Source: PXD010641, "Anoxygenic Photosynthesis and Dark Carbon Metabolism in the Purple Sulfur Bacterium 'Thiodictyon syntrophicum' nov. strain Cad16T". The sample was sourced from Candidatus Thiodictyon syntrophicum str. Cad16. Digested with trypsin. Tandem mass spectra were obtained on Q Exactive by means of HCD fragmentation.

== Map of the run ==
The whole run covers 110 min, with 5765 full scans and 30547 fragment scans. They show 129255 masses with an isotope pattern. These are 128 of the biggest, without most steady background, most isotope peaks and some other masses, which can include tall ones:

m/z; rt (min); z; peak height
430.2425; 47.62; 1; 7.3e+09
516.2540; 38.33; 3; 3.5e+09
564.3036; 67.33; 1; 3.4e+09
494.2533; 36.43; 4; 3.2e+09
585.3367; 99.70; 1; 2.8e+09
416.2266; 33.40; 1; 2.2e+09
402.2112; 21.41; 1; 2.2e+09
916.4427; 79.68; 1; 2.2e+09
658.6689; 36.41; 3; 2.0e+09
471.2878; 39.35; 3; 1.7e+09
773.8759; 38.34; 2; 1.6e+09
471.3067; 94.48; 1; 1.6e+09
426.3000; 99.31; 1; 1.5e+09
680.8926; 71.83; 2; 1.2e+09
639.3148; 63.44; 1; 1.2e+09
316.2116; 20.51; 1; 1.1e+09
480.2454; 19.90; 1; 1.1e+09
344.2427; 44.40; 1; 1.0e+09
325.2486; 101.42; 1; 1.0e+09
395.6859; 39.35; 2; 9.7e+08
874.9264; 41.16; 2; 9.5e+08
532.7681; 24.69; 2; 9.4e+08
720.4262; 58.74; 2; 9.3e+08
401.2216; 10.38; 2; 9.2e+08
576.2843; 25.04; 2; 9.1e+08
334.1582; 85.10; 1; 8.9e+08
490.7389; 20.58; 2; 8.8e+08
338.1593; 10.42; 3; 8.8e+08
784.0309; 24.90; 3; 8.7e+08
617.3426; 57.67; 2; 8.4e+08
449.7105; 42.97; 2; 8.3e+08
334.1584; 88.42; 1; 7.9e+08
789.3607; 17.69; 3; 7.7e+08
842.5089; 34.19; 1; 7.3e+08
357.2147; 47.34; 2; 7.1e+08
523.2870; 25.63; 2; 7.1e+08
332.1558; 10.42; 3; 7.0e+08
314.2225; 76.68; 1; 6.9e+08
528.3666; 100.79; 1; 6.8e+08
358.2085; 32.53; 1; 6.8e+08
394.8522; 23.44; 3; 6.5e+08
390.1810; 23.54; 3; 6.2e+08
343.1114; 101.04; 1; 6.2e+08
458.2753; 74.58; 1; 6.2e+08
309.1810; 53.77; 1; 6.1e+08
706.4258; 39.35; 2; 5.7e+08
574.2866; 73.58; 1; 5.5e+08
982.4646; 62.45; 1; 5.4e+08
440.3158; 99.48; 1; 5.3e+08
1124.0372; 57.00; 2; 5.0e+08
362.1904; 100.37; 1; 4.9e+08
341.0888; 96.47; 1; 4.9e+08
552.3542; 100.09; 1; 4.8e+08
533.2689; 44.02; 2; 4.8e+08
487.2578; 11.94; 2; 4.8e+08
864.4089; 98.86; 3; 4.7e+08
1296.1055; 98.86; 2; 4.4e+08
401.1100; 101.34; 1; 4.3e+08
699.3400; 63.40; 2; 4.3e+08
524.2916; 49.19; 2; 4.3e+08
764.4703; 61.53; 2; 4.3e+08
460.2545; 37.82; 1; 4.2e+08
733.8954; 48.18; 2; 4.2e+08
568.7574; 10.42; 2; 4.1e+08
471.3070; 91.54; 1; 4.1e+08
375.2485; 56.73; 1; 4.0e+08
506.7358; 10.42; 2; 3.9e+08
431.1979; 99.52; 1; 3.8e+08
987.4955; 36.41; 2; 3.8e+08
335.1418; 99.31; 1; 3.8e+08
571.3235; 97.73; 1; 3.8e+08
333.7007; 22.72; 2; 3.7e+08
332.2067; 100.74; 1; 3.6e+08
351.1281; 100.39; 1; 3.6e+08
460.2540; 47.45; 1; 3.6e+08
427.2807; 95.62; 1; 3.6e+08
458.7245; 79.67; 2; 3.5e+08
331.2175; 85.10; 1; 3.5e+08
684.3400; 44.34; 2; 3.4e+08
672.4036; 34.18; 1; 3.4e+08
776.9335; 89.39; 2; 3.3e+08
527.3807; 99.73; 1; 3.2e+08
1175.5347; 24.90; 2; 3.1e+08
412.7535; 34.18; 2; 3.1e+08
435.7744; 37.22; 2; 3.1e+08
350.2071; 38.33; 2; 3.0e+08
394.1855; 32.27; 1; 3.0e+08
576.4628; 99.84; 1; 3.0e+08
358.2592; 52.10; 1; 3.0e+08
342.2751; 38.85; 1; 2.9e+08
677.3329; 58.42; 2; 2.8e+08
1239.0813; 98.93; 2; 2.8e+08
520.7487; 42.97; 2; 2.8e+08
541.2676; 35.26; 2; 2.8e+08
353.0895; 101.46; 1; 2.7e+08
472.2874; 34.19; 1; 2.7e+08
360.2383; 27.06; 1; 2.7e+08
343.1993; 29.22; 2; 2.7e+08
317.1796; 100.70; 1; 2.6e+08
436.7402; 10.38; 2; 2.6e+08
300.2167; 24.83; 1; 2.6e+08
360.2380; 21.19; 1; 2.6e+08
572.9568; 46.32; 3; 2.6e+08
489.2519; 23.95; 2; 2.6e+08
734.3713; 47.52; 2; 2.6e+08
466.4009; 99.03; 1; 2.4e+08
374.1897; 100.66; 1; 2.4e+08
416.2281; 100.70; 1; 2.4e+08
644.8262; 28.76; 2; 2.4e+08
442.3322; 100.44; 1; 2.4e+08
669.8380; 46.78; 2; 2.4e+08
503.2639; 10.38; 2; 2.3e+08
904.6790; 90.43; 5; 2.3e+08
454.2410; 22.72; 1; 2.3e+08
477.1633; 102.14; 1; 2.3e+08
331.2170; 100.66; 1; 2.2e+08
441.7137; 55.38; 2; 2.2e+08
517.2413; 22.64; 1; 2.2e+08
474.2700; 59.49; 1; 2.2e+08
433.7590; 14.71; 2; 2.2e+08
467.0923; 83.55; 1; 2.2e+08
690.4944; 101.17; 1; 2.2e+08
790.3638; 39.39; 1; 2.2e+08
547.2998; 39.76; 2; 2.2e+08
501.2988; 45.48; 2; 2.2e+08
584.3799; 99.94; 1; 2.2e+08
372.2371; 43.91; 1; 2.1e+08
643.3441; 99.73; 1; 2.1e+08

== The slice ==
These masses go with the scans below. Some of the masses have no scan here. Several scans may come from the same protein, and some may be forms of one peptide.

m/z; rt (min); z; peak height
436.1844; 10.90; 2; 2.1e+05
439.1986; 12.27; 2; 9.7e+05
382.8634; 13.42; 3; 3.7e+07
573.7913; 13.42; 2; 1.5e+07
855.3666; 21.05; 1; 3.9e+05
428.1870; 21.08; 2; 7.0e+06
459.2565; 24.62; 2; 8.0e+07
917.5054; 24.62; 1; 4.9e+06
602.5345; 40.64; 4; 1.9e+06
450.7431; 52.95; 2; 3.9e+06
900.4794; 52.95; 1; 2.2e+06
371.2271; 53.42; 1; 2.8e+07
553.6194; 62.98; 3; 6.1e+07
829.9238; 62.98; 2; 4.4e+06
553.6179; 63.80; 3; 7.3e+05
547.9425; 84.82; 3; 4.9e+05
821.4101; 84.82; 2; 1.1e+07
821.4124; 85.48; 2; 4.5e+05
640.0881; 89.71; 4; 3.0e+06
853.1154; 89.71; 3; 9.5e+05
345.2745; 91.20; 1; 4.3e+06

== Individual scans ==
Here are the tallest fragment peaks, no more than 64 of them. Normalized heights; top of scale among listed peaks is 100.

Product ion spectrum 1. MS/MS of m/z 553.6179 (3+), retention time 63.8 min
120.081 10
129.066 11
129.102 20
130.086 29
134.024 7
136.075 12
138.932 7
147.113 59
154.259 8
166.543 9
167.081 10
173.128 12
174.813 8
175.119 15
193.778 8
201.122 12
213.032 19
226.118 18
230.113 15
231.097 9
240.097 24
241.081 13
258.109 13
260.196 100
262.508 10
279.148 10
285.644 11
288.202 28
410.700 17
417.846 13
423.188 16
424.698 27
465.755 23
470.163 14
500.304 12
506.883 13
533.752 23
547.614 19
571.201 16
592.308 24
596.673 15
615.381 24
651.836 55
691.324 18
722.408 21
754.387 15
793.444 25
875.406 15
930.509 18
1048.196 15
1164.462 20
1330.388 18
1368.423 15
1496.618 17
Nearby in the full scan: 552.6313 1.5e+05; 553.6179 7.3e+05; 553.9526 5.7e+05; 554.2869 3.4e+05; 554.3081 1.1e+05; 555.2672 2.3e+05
Ion assignments: y(1) +K = 147.113, y(2) +L = 260.196, y(6) = 722.408, y(7) +A = 793.444, y(8) +H = 930.509, y(8)++ = 465.755, y(12)++ = 651.836, b(2) +QE = 258.109, y(1)-H2O = 129.102, y(1)-NH3 = 130.086, y(11)-H2O++ = 592.308, b(2)-H2O = 240.097, b(2)-NH3 = 241.081, b(8)-H2O++ = 424.698, b(10)-H2O++ = 533.752, b(13)-H2O++ = 691.324, a(2) = 230.113, precursor-H2O+++ = 547.614, int(VT-CO) = 173.128, int(VT) = 201.122, int(TE) = 231.097, imm F = 120.081
Leading candidate: QEVTEAAHAFISDLK
Reliability: 99%

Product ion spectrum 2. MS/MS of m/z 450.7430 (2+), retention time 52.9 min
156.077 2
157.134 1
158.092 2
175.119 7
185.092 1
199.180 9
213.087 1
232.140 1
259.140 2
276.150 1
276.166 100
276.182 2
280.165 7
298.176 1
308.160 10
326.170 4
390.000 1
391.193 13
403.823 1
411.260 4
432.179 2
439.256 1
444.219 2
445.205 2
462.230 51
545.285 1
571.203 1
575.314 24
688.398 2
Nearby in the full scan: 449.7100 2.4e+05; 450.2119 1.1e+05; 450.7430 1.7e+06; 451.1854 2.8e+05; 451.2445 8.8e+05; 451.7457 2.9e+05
Ion assignments: y(1) +R = 175.119, y(2) +T = 276.166, y(3) +D = 391.193, y(4) +A = 462.230, y(5) +I = 575.314, y(6) +L = 688.398, b(2) +[Gln->pyro-Glu]-QT = 213.087, b(3) +L = 326.170, b(4) +I = 439.256, y(1)-NH3 = 158.092, y(2)-NH3 = 259.140, y(4)-H2O = 444.219, y(4)-NH3 = 445.205, b(3)-H2O = 308.160, a(2) = 185.092, a(3) = 298.176, a(4) = 411.260
Leading candidate: [Gln->pyro-Glu]-QTLIADTR
Reliability: 99%

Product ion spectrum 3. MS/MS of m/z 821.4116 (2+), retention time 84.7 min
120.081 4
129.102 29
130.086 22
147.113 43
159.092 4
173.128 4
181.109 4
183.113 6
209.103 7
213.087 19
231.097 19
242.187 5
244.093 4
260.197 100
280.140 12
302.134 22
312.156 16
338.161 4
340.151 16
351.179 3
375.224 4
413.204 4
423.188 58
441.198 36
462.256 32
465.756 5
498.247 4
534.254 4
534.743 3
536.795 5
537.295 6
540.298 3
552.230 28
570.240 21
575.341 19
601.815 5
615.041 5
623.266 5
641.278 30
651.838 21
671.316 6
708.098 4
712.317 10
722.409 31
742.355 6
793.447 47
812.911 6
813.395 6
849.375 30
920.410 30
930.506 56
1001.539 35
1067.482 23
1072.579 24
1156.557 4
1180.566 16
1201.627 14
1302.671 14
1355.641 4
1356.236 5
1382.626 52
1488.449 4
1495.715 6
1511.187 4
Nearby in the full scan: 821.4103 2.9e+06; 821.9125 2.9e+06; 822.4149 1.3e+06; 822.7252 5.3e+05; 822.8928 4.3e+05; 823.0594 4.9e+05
Relative to scan 1, this peptide measures about 17.02 Da lighter. Shared peaks include that scan's y(1), y(2), y(6), y(7), y(8), y(8)++ and y(12)++.
Ion assignments: y(1) +K = 147.113, y(2) +L = 260.197, y(3) +D = 375.224, y(4) +S = 462.256, y(5) +I = 575.341, y(6) +F = 722.409, y(7) +A = 793.447, y(8) +H = 930.506, y(8)++ = 465.756, y(9) +A = 1001.539, y(10) +A = 1072.579, y(10)++ = 536.795, y(11) +E = 1201.627, y(12) +T = 1302.671, y(12)++ = 651.838, b(3) +[Gln->pyro-Glu]-QEV = 340.151, b(4) +T = 441.198, b(5) +E = 570.240, b(6) +A = 641.278, b(7) +A = 712.317, b(8) +H = 849.375, b(9) +A = 920.410, b(10) +F = 1067.482, b(11) +I = 1180.566, b(13) +SD = 1382.626, b(14) +L = 1495.715, y(1)-H2O = 129.102, y(1)-NH3 = 130.086, y(2)-H2O = 242.187, b(4)-H2O = 423.188, b(5)-H2O = 552.230, b(6)-H2O = 623.266, a(2) = 213.087, a(3) = 312.156, a(4) = 413.204, int(AH-CO) = 181.109, int(AH) = 209.103, int(TE) = 231.097, int(AAH) = 280.140, int(TEA) = 302.134, int(AAHA) = 351.179, imm F = 120.081, y(10)++ 13C = 537.295
Leading candidate: [Gln->pyro-Glu]-QEVTEAAHAFISDLK
Reliability: 99%

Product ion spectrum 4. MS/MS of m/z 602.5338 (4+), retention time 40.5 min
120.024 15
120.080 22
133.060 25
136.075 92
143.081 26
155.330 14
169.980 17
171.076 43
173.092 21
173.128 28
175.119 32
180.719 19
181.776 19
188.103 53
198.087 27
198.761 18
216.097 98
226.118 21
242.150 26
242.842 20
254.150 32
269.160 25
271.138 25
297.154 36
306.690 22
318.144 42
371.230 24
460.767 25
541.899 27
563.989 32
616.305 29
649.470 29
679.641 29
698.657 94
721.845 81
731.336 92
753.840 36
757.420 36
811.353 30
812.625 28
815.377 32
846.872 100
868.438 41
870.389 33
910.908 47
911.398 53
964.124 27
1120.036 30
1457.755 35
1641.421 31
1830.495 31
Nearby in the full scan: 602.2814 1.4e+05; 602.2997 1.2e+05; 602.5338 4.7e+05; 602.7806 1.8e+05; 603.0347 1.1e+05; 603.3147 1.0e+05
Ion assignments: y(1) +R = 175.119, y(13)++ = 753.840, y(14)++ +D = 811.353, y(15)++ +A = 846.872, y(16)++ +Q = 910.908, b(2) +NT = 216.097, y(6)-CH4SO = 616.305, y(13)-CH4SO++ = 721.845, b(2)-H2O = 198.087, b(3)-H2O = 297.154, a(2) = 188.103, int(VGTL) = 371.230, imm F = 120.080
Leading candidate: NTVGTLQADFRAEHADM[Oxidation]AESAR isolated at M+1
Reliability: 90%

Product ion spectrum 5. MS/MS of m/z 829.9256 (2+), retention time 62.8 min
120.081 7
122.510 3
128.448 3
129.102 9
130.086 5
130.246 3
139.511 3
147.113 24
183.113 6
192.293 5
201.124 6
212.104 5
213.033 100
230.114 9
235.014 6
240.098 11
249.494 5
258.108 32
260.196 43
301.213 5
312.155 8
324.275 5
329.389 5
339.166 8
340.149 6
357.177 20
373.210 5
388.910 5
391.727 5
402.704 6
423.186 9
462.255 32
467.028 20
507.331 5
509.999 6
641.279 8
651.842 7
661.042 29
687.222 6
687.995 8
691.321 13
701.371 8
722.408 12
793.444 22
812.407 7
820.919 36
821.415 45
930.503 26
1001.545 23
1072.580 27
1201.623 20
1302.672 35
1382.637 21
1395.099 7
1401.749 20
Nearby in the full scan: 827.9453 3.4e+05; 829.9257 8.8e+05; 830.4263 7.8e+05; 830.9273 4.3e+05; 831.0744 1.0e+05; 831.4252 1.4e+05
The same neutral mass as scan 1, in a different charge state. Shared peaks include that scan's b(2), y(1), y(2), y(6), y(7), y(8) and y(12)++.
Ion assignments: y(1) +K = 147.113, y(2) +L = 260.196, y(4) +SD = 462.255, y(6) +FI = 722.408, y(7) +A = 793.444, y(8) +H = 930.503, y(9) +A = 1001.545, y(10) +A = 1072.580, y(11) +E = 1201.623, y(12) +T = 1302.672, y(12)++ = 651.842, y(13) +V = 1401.749, y(13)++ = 701.371, b(2) +QE = 258.108, b(3) +V = 357.177, y(1)-H2O = 129.102, y(1)-NH3 = 130.086, b(2)-H2O = 240.098, b(3)-H2O = 339.166, b(3)-NH3 = 340.149, b(6)-NH3 = 641.279, b(13)-NH3 = 1382.637, b(13)-H2O++ = 691.321, a(2) = 230.114, precursor-H2O++ = 820.919, precursor-NH3++ = 821.415, int(VT-H2O) = 183.113, int(VT) = 201.124, imm F = 120.081
Leading candidate: QEVTEAAHAFISDLK
Reliability: 99%

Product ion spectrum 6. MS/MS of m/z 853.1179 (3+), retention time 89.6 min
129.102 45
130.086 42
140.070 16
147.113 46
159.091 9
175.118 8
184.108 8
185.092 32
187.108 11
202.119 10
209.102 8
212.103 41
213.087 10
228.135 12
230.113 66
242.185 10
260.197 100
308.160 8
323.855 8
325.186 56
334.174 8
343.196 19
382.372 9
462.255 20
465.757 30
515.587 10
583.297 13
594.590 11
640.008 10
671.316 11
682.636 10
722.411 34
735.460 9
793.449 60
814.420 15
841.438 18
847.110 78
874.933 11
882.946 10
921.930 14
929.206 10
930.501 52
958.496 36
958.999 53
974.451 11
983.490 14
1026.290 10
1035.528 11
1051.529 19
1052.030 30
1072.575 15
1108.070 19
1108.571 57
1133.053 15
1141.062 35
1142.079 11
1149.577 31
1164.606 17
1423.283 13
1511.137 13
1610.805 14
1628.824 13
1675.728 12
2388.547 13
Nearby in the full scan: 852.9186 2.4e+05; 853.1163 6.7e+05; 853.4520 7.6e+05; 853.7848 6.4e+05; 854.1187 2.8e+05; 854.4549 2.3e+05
Against scan 5, the neutral mass is about 898.50 Da heavier. The peaks in common include that scan's y(1), y(2), y(4), y(6), y(7), y(8) and y(10).
Ion assignments: y(1) +K = 147.113, y(2) +L = 260.197, y(4) +SD = 462.255, y(6) +FI = 722.411, y(7) +A = 793.449, y(8) +H = 930.501, y(8)++ = 465.757, y(10) +AA = 1072.575, y(17)++ = 958.496, y(19)++ +AD = 1051.529, y(20)++ +I = 1108.070, y(21)++ +L = 1164.606, b(2) +QT = 230.113, b(3) +L = 343.196, b(15)++ = 814.420, b(16)++ +H = 882.946, b(21)++ = 1149.577, y(1)-H2O = 129.102, y(1)-NH3 = 130.086, y(2)-H2O = 242.185, b(2)-H2O = 212.103, b(2)-NH3 = 213.087, b(3)-H2O = 325.186, b(15)-NH3 = 1610.805, b(18)-NH3++ = 983.490, b(21)-NH3++ = 1141.062, a(2) = 202.119, precursor-H2O+++ = 847.110, int(AH) = 209.102, y(17)++ 13C = 958.999, y(19)++ 13C = 1052.030
Leading candidate: QTLIADTRQEVTEAAHAFISDLK
Reliability: 99%

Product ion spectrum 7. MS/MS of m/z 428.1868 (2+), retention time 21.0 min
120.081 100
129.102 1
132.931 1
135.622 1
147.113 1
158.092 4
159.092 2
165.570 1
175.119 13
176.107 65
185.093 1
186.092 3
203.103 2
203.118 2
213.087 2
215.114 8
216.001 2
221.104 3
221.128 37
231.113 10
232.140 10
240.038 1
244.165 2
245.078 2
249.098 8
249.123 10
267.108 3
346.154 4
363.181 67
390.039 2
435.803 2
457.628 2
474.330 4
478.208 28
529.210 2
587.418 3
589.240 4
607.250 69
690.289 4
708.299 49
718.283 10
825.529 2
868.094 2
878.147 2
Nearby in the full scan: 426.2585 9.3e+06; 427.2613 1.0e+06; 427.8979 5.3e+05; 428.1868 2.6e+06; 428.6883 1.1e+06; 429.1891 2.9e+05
Ion assignments: y(1) +R = 175.119, y(2) +G = 232.140, y(3) +M = 363.181, y(4) +D = 478.208, y(5) +E = 607.250, y(6) +T = 708.299, b(2) +FT = 249.123, y(1)-NH3 = 158.092, y(2)-NH3 = 215.114, y(3)-NH3 = 346.154, y(5)-H2O = 589.240, y(6)-H2O = 690.289, b(2)-H2O = 231.113, a(2) = 221.128, int(ED) = 245.078, imm F = 120.081
Leading candidate: FTEDMGR
Reliability: 99%

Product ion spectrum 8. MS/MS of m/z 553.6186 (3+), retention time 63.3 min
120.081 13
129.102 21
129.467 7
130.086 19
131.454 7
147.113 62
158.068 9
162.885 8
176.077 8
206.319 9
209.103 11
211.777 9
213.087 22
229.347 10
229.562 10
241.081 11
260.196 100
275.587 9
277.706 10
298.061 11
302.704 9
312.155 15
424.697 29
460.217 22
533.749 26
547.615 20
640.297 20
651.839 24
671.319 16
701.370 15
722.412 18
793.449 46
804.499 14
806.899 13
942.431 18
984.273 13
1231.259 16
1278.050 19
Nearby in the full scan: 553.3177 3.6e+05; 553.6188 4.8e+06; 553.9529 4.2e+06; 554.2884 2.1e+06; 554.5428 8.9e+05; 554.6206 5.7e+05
Same precursor as scan 1. Shared peaks include scan 1's y(1), y(2), y(6), y(7) and y(12)++.
Ion assignments: y(1) +K = 147.113, y(2) +L = 260.196, y(6) = 722.412, y(7) +A = 793.449, y(12)++ = 651.839, y(13)++ +V = 701.370, y(1)-H2O = 129.102, y(1)-NH3 = 130.086, b(2)-NH3 = 241.081, b(6)-H2O = 640.297, b(8)-H2O++ = 424.697, b(9)-H2O++ = 460.217, b(10)-H2O++ = 533.749, precursor-H2O+++ = 547.615, int(AH) = 209.103, imm F = 120.081
Leading candidate: QEVTEAAHAFISDLK
Reliability: 90%

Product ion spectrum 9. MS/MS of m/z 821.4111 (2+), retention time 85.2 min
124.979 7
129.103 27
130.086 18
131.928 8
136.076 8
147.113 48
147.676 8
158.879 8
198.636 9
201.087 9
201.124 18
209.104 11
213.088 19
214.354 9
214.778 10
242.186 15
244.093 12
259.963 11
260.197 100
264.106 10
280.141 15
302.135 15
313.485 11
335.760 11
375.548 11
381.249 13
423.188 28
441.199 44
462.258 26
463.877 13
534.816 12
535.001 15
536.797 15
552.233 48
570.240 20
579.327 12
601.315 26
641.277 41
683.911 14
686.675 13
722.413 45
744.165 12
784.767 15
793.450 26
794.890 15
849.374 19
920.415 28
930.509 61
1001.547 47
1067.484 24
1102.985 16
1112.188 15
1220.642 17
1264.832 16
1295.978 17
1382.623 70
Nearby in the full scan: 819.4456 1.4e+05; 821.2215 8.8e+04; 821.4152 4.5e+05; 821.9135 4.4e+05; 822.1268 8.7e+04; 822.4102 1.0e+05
Same precursor as scan 3. Recurring here: scan 3's y(1), y(2), y(4), y(6), y(7), y(8), y(9) and y(10)++.
Ion assignments: y(1) +K = 147.113, y(2) +L = 260.197, y(4) +SD = 462.258, y(6) +FI = 722.413, y(7) +A = 793.450, y(8) +H = 930.509, y(9) +A = 1001.547, y(10)++ +A = 536.797, y(11)++ +E = 601.315, b(4) = 441.199, b(5) +E = 570.240, b(6) +A = 641.277, b(8) +AH = 849.374, b(9) +A = 920.415, b(10) +F = 1067.484, b(13) +ISD = 1382.623, y(1)-H2O = 129.103, y(1)-NH3 = 130.086, y(2)-H2O = 242.186, b(4)-H2O = 423.188, b(5)-H2O = 552.233, a(2) = 213.088, int(EA) = 201.087, int(VT) = 201.124, int(AH) = 209.104, int(AAH) = 280.141, int(TEA) = 302.135
Leading candidate: [Gln->pyro-Glu]-QEVTEAAHAFISDLK
Reliability: 99%

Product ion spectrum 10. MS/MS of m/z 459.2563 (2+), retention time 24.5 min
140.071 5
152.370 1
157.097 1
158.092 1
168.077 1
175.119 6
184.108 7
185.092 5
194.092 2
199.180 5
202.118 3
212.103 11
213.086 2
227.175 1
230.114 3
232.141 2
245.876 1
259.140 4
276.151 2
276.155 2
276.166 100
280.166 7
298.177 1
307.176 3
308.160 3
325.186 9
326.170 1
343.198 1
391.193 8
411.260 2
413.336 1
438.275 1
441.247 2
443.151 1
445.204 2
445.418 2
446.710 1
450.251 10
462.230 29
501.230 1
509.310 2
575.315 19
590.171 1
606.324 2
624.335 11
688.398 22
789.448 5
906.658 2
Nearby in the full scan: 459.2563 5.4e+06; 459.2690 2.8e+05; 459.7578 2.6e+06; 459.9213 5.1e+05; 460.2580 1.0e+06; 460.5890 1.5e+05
Relative to scan 2, this peptide measures about 17.03 Da heavier. Shared peaks include scan 2's y(1), y(2), y(3), y(4), y(5) and y(6). Moved by the same mass: scan 2's b(2) to 230.114, b(3) to 343.198.
Ion assignments: y(1) +R = 175.119, y(2) +T = 276.166, y(3) +D = 391.193, y(4) +A = 462.230, y(5) +I = 575.315, y(6) +L = 688.398, y(7) +T = 789.448, b(2) +QT = 230.114, b(3) +L = 343.198, y(1)-NH3 = 158.092, y(2)-NH3 = 259.140, y(4)-NH3 = 445.204, b(2)-H2O = 212.103, b(2)-NH3 = 213.086, b(3)-H2O = 325.186, b(3)-NH3 = 326.170, b(4)-H2O = 438.275, b(5)-H2O = 509.310, b(6)-H2O = 624.335, a(2) = 202.118, precursor-H2O++ = 450.251, int(LI-CO) = 199.180, int(LI) = 227.175
Leading candidate: QTLIADTR
Reliability: 99%

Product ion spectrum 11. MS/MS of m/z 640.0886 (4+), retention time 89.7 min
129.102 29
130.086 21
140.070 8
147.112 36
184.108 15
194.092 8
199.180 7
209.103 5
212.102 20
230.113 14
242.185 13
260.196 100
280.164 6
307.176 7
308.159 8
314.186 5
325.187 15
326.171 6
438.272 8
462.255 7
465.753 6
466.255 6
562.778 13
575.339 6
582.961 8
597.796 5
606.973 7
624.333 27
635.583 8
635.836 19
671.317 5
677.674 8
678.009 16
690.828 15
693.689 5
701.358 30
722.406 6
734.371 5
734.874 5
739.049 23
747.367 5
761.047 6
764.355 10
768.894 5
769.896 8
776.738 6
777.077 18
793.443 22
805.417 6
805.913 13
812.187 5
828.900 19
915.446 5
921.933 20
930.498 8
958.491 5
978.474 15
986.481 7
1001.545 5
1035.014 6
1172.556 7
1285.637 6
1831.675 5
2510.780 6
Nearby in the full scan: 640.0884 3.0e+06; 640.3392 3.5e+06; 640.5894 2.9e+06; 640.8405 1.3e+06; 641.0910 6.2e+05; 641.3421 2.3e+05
Same neutral mass as scan 6, in a different charge state and at about the same time. Shared peaks include scan 6's y(1), y(2), y(4), y(6), y(7), y(8), y(8)++ and y(17)++.
Ion assignments: y(1) +K = 147.112, y(2) +L = 260.196, y(4) +SD = 462.255, y(5) +I = 575.339, y(6) +F = 722.406, y(7) +A = 793.443, y(8) +H = 930.498, y(8)++ = 465.753, y(9) +A = 1001.545, y(17)++ = 958.491, y(18)+++ +D = 677.674, y(19)+++ +A = 701.358, y(20)+++ +I = 739.049, y(21)+++ +L = 776.738, b(2) +QT = 230.113, y(1)-H2O = 129.102, y(1)-NH3 = 130.086, y(2)-H2O = 242.185, y(12)-NH3 = 1285.637, b(2)-H2O = 212.102, b(3)-H2O = 325.187, b(3)-NH3 = 326.171, b(4)-H2O = 438.272, b(6)-H2O = 624.333, b(13)-H2O++ = 734.371, b(14)-H2O++ = 769.896, b(15)-H2O++ = 805.417, precursor-H2O++++ = 635.583, int(AH) = 209.103, y(8)++ 13C = 466.255, precursor-H2O++++ 13C = 635.836, y(18)+++ 13C = 678.009, b(13)-H2O++ 13C = 734.874
Leading candidate: QTLIADTRQEVTEAAHAFISDLK
Reliability: 99%

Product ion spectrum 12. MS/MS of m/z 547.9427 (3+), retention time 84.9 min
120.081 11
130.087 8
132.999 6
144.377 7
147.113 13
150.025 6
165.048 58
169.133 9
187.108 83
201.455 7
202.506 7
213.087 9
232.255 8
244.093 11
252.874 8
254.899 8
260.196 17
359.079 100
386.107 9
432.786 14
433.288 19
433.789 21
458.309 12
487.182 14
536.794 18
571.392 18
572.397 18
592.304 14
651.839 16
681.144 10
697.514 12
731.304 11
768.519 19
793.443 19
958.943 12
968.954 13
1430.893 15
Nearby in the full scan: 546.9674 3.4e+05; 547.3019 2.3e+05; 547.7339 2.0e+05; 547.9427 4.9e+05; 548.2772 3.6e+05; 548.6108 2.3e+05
Same neutral mass as scan 9, at another charge and at about the same time. Recurring here: that scan's y(1), y(2), y(7) and y(10)++.
Ion assignments: y(1) +K = 147.113, y(2) +L = 260.196, y(7) = 793.443, y(10)++ +AAH = 536.794, y(12)++ +TE = 651.839, y(1)-NH3 = 130.087, y(11)-H2O++ = 592.304, a(2) = 213.087, imm F = 120.081
Leading candidate: [Gln->pyro-Glu]-QEVTEAAHAFISDLK
Reliability: 90%

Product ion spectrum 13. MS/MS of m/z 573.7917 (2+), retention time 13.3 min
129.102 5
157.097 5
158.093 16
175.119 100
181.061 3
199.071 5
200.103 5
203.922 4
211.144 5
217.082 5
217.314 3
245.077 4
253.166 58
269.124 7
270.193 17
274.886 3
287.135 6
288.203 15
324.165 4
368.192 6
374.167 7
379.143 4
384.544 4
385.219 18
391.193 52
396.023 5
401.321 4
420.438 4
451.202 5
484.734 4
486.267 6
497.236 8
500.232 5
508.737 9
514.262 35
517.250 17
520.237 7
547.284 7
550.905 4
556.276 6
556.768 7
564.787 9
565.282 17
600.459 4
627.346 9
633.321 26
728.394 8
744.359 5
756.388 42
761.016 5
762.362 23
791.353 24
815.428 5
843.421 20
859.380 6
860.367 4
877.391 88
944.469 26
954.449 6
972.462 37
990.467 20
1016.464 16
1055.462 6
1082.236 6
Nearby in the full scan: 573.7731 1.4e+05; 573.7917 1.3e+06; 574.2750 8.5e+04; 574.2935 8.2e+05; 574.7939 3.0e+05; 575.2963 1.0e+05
Ion assignments: y(1) +R = 175.119, y(3) +SE = 391.193, y(4) +E = 520.237, y(5) +I = 633.321, y(6) +E = 762.362, y(7) +D = 877.391, y(8)++ +R = 517.250, b(2) +LR = 270.193, b(3) +D = 385.219, b(4) +E = 514.262, b(5) +I = 627.346, b(6) +E = 756.388, b(7) +S = 843.421, b(8) +E = 972.462, y(1)-NH3 = 158.093, y(2)-NH3 = 287.135, y(3)-NH3 = 374.167, y(6)-H2O = 744.359, y(7)-H2O = 859.380, y(7)-NH3 = 860.367, y(8)-NH3 = 1016.464, y(8)-NH3++ = 508.737, b(2)-NH3 = 253.166, b(3)-NH3 = 368.192, b(4)-NH3 = 497.236, b(8)-H2O = 954.449, a(4) = 486.267, a(6) = 728.394, a(7) = 815.428, a(8) = 944.469, precursor-H2O++ = 564.787, precursor-NH3++ = 565.282, int(ES-H2O) = 199.071, int(ES) = 217.082, int(DE) = 245.077
Leading candidate: LRDEIESER
Reliability: 99%

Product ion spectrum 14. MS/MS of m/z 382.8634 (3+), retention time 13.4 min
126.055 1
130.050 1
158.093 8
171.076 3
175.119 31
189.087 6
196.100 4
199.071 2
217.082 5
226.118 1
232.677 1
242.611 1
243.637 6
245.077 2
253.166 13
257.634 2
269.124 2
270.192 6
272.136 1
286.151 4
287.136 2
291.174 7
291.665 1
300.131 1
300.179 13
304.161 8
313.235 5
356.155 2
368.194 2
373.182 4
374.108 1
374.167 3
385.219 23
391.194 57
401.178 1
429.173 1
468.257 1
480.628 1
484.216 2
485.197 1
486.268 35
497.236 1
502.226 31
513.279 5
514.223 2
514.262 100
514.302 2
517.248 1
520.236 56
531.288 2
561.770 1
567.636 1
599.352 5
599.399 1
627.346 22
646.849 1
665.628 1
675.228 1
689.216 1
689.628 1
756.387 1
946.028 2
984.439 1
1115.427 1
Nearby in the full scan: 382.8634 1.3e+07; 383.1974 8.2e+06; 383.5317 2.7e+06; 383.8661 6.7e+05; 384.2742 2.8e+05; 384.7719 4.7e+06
The same neutral mass as scan 13, at another charge and at about the same time. Recurring here: that scan's b(3), b(4), b(5), b(6), y(1), y(3), y(4) and y(8)++.
Ion assignments: y(1) +R = 175.119, y(2) +E = 304.161, y(3) +S = 391.194, y(3)++ = 196.100, y(4) +E = 520.236, y(8)++ = 517.248, b(2) +LR = 270.192, b(3) +D = 385.219, b(4) +E = 514.262, b(4)++ = 257.634, b(5) +I = 627.346, b(6) +E = 756.387, y(1)-NH3 = 158.093, y(2)-H2O = 286.151, y(2)-NH3 = 287.136, y(3)-H2O = 373.182, y(3)-NH3 = 374.167, y(4)-H2O = 502.226, b(2)-NH3 = 253.166, b(3)-NH3 = 368.194, b(4)-NH3 = 497.236, a(4) = 486.268, a(5) = 599.352, int(ES-CO) = 189.087, int(ES-H2O) = 199.071, int(ES) = 217.082, int(DE) = 245.077, int(RD) = 272.136, int(RDE) = 401.178
Leading candidate: LRDEIESER
Reliability: 99%

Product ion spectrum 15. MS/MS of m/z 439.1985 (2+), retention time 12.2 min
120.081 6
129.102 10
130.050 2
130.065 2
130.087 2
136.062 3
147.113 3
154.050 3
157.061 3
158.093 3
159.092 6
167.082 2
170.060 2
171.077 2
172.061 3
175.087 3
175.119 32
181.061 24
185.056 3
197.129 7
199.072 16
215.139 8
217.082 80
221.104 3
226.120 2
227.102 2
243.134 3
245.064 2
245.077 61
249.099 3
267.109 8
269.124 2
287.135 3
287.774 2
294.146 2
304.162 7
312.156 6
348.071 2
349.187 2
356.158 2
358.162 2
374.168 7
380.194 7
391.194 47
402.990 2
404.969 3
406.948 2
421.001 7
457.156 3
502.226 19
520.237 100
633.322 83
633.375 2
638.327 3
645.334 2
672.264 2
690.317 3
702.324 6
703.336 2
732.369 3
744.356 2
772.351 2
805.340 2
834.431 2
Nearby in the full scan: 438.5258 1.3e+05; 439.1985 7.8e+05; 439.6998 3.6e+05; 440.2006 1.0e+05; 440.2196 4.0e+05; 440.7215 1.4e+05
Compared with scan 14, the neutral mass is about 269.19 Da lighter. Shared peaks include that scan's y(1), y(2), y(3) and y(4). Moved by the same mass: scan 14's b(4) to 245.077 (b(2) here), b(5) to 358.162 (b(3) here).
Ion assignments: y(1) +R = 175.119, y(2) +E = 304.162, y(3) +S = 391.194, y(4) +E = 520.237, y(5) +I = 633.322, b(2) +DE = 245.077, b(3) +I = 358.162, y(1)-NH3 = 158.093, y(2)-NH3 = 287.135, y(3)-NH3 = 374.168, y(4)-H2O = 502.226, y(6)-H2O = 744.356, a(2) = 217.082, int(EI-CO) = 215.139, int(EI) = 243.134
Leading candidate: DEIESER
Reliability: 99%

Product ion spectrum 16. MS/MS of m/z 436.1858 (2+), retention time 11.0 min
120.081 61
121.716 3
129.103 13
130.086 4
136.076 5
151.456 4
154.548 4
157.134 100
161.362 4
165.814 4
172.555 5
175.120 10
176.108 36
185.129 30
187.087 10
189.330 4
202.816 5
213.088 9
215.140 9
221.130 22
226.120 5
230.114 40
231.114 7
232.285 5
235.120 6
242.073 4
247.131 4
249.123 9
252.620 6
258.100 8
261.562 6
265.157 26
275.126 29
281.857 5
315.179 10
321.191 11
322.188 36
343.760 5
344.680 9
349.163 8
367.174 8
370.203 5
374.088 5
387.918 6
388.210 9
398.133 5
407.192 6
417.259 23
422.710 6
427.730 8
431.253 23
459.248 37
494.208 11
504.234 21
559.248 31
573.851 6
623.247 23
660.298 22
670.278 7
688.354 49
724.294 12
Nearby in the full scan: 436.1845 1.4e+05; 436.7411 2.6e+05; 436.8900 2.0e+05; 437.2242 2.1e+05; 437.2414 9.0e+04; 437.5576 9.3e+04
Relative to scan 7, the neutral mass is about 16.00 Da heavier. Recurring here: that scan's b(2) and y(1). Moved by the same mass: scan 7's y(4) to 494.208, y(5) to 623.247, y(6) to 724.294.
Ion assignments: y(1) +R = 175.120, y(4) +DM[Oxidation]G = 494.208, y(5) +E = 623.247, y(6) +T = 724.294, b(2) +FT = 249.123, y(3)-CH4SO = 315.179, y(5)-CH4SO = 559.248, y(6)-CH4SO = 660.298, b(2)-H2O = 231.114, a(2) = 221.130, imm F = 120.081
Leading candidate: FTEDM[Oxidation]GR
Reliability: 95%

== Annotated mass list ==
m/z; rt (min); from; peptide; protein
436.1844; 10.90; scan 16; FTEDM[Oxidation]GR; Uncharacterized protein (A0A2K8UB13)
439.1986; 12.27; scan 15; DEIESER; Uncharacterized protein (A0A2K8UB13)
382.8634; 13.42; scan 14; LRDEIESER; Uncharacterized protein (A0A2K8UB13)
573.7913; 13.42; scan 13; LRDEIESER; Uncharacterized protein (A0A2K8UB13)
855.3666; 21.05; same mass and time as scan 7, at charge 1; FTEDMGR; Uncharacterized protein (A0A2K8UB13)
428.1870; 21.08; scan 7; FTEDMGR; Uncharacterized protein (A0A2K8UB13)
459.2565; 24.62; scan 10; QTLIADTR; Uncharacterized protein (A0A2K8UB13)
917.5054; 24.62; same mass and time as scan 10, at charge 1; QTLIADTR; Uncharacterized protein (A0A2K8UB13)
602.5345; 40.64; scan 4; NTVGTLQADFRAEHADM[Oxidation]AESAR isolated at M+1; Uncharacterized protein (A0A2K8UB13)
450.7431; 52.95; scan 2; [Gln->pyro-Glu]-QTLIADTR; Uncharacterized protein (A0A2K8UB13)
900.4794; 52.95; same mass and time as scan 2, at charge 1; [Gln->pyro-Glu]-QTLIADTR; Uncharacterized protein (A0A2K8UB13)
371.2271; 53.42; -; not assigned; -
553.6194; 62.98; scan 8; QEVTEAAHAFISDLK; Uncharacterized protein (A0A2K8UB13)
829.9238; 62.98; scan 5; QEVTEAAHAFISDLK; Uncharacterized protein (A0A2K8UB13)
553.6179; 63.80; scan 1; QEVTEAAHAFISDLK; Uncharacterized protein (A0A2K8UB13)
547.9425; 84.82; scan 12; [Gln->pyro-Glu]-QEVTEAAHAFISDLK; Uncharacterized protein (A0A2K8UB13)
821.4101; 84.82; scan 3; [Gln->pyro-Glu]-QEVTEAAHAFISDLK; Uncharacterized protein (A0A2K8UB13)
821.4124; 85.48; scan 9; [Gln->pyro-Glu]-QEVTEAAHAFISDLK; Uncharacterized protein (A0A2K8UB13)
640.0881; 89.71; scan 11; QTLIADTRQEVTEAAHAFISDLK; Uncharacterized protein (A0A2K8UB13)
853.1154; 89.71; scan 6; QTLIADTRQEVTEAAHAFISDLK; Uncharacterized protein (A0A2K8UB13)
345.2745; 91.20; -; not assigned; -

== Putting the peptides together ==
- Scans 1, 2, 3, 4, 5, 6, 7, 8, 9, 10, 11, 12, 13, 14, 15 and 16: 7 peptides of Uncharacterized protein (THSYN_18700, A0A2K8UB13, Candidatus Thiodictyon). These scans cover residues 4-19 and 23-67 of its 256 residues.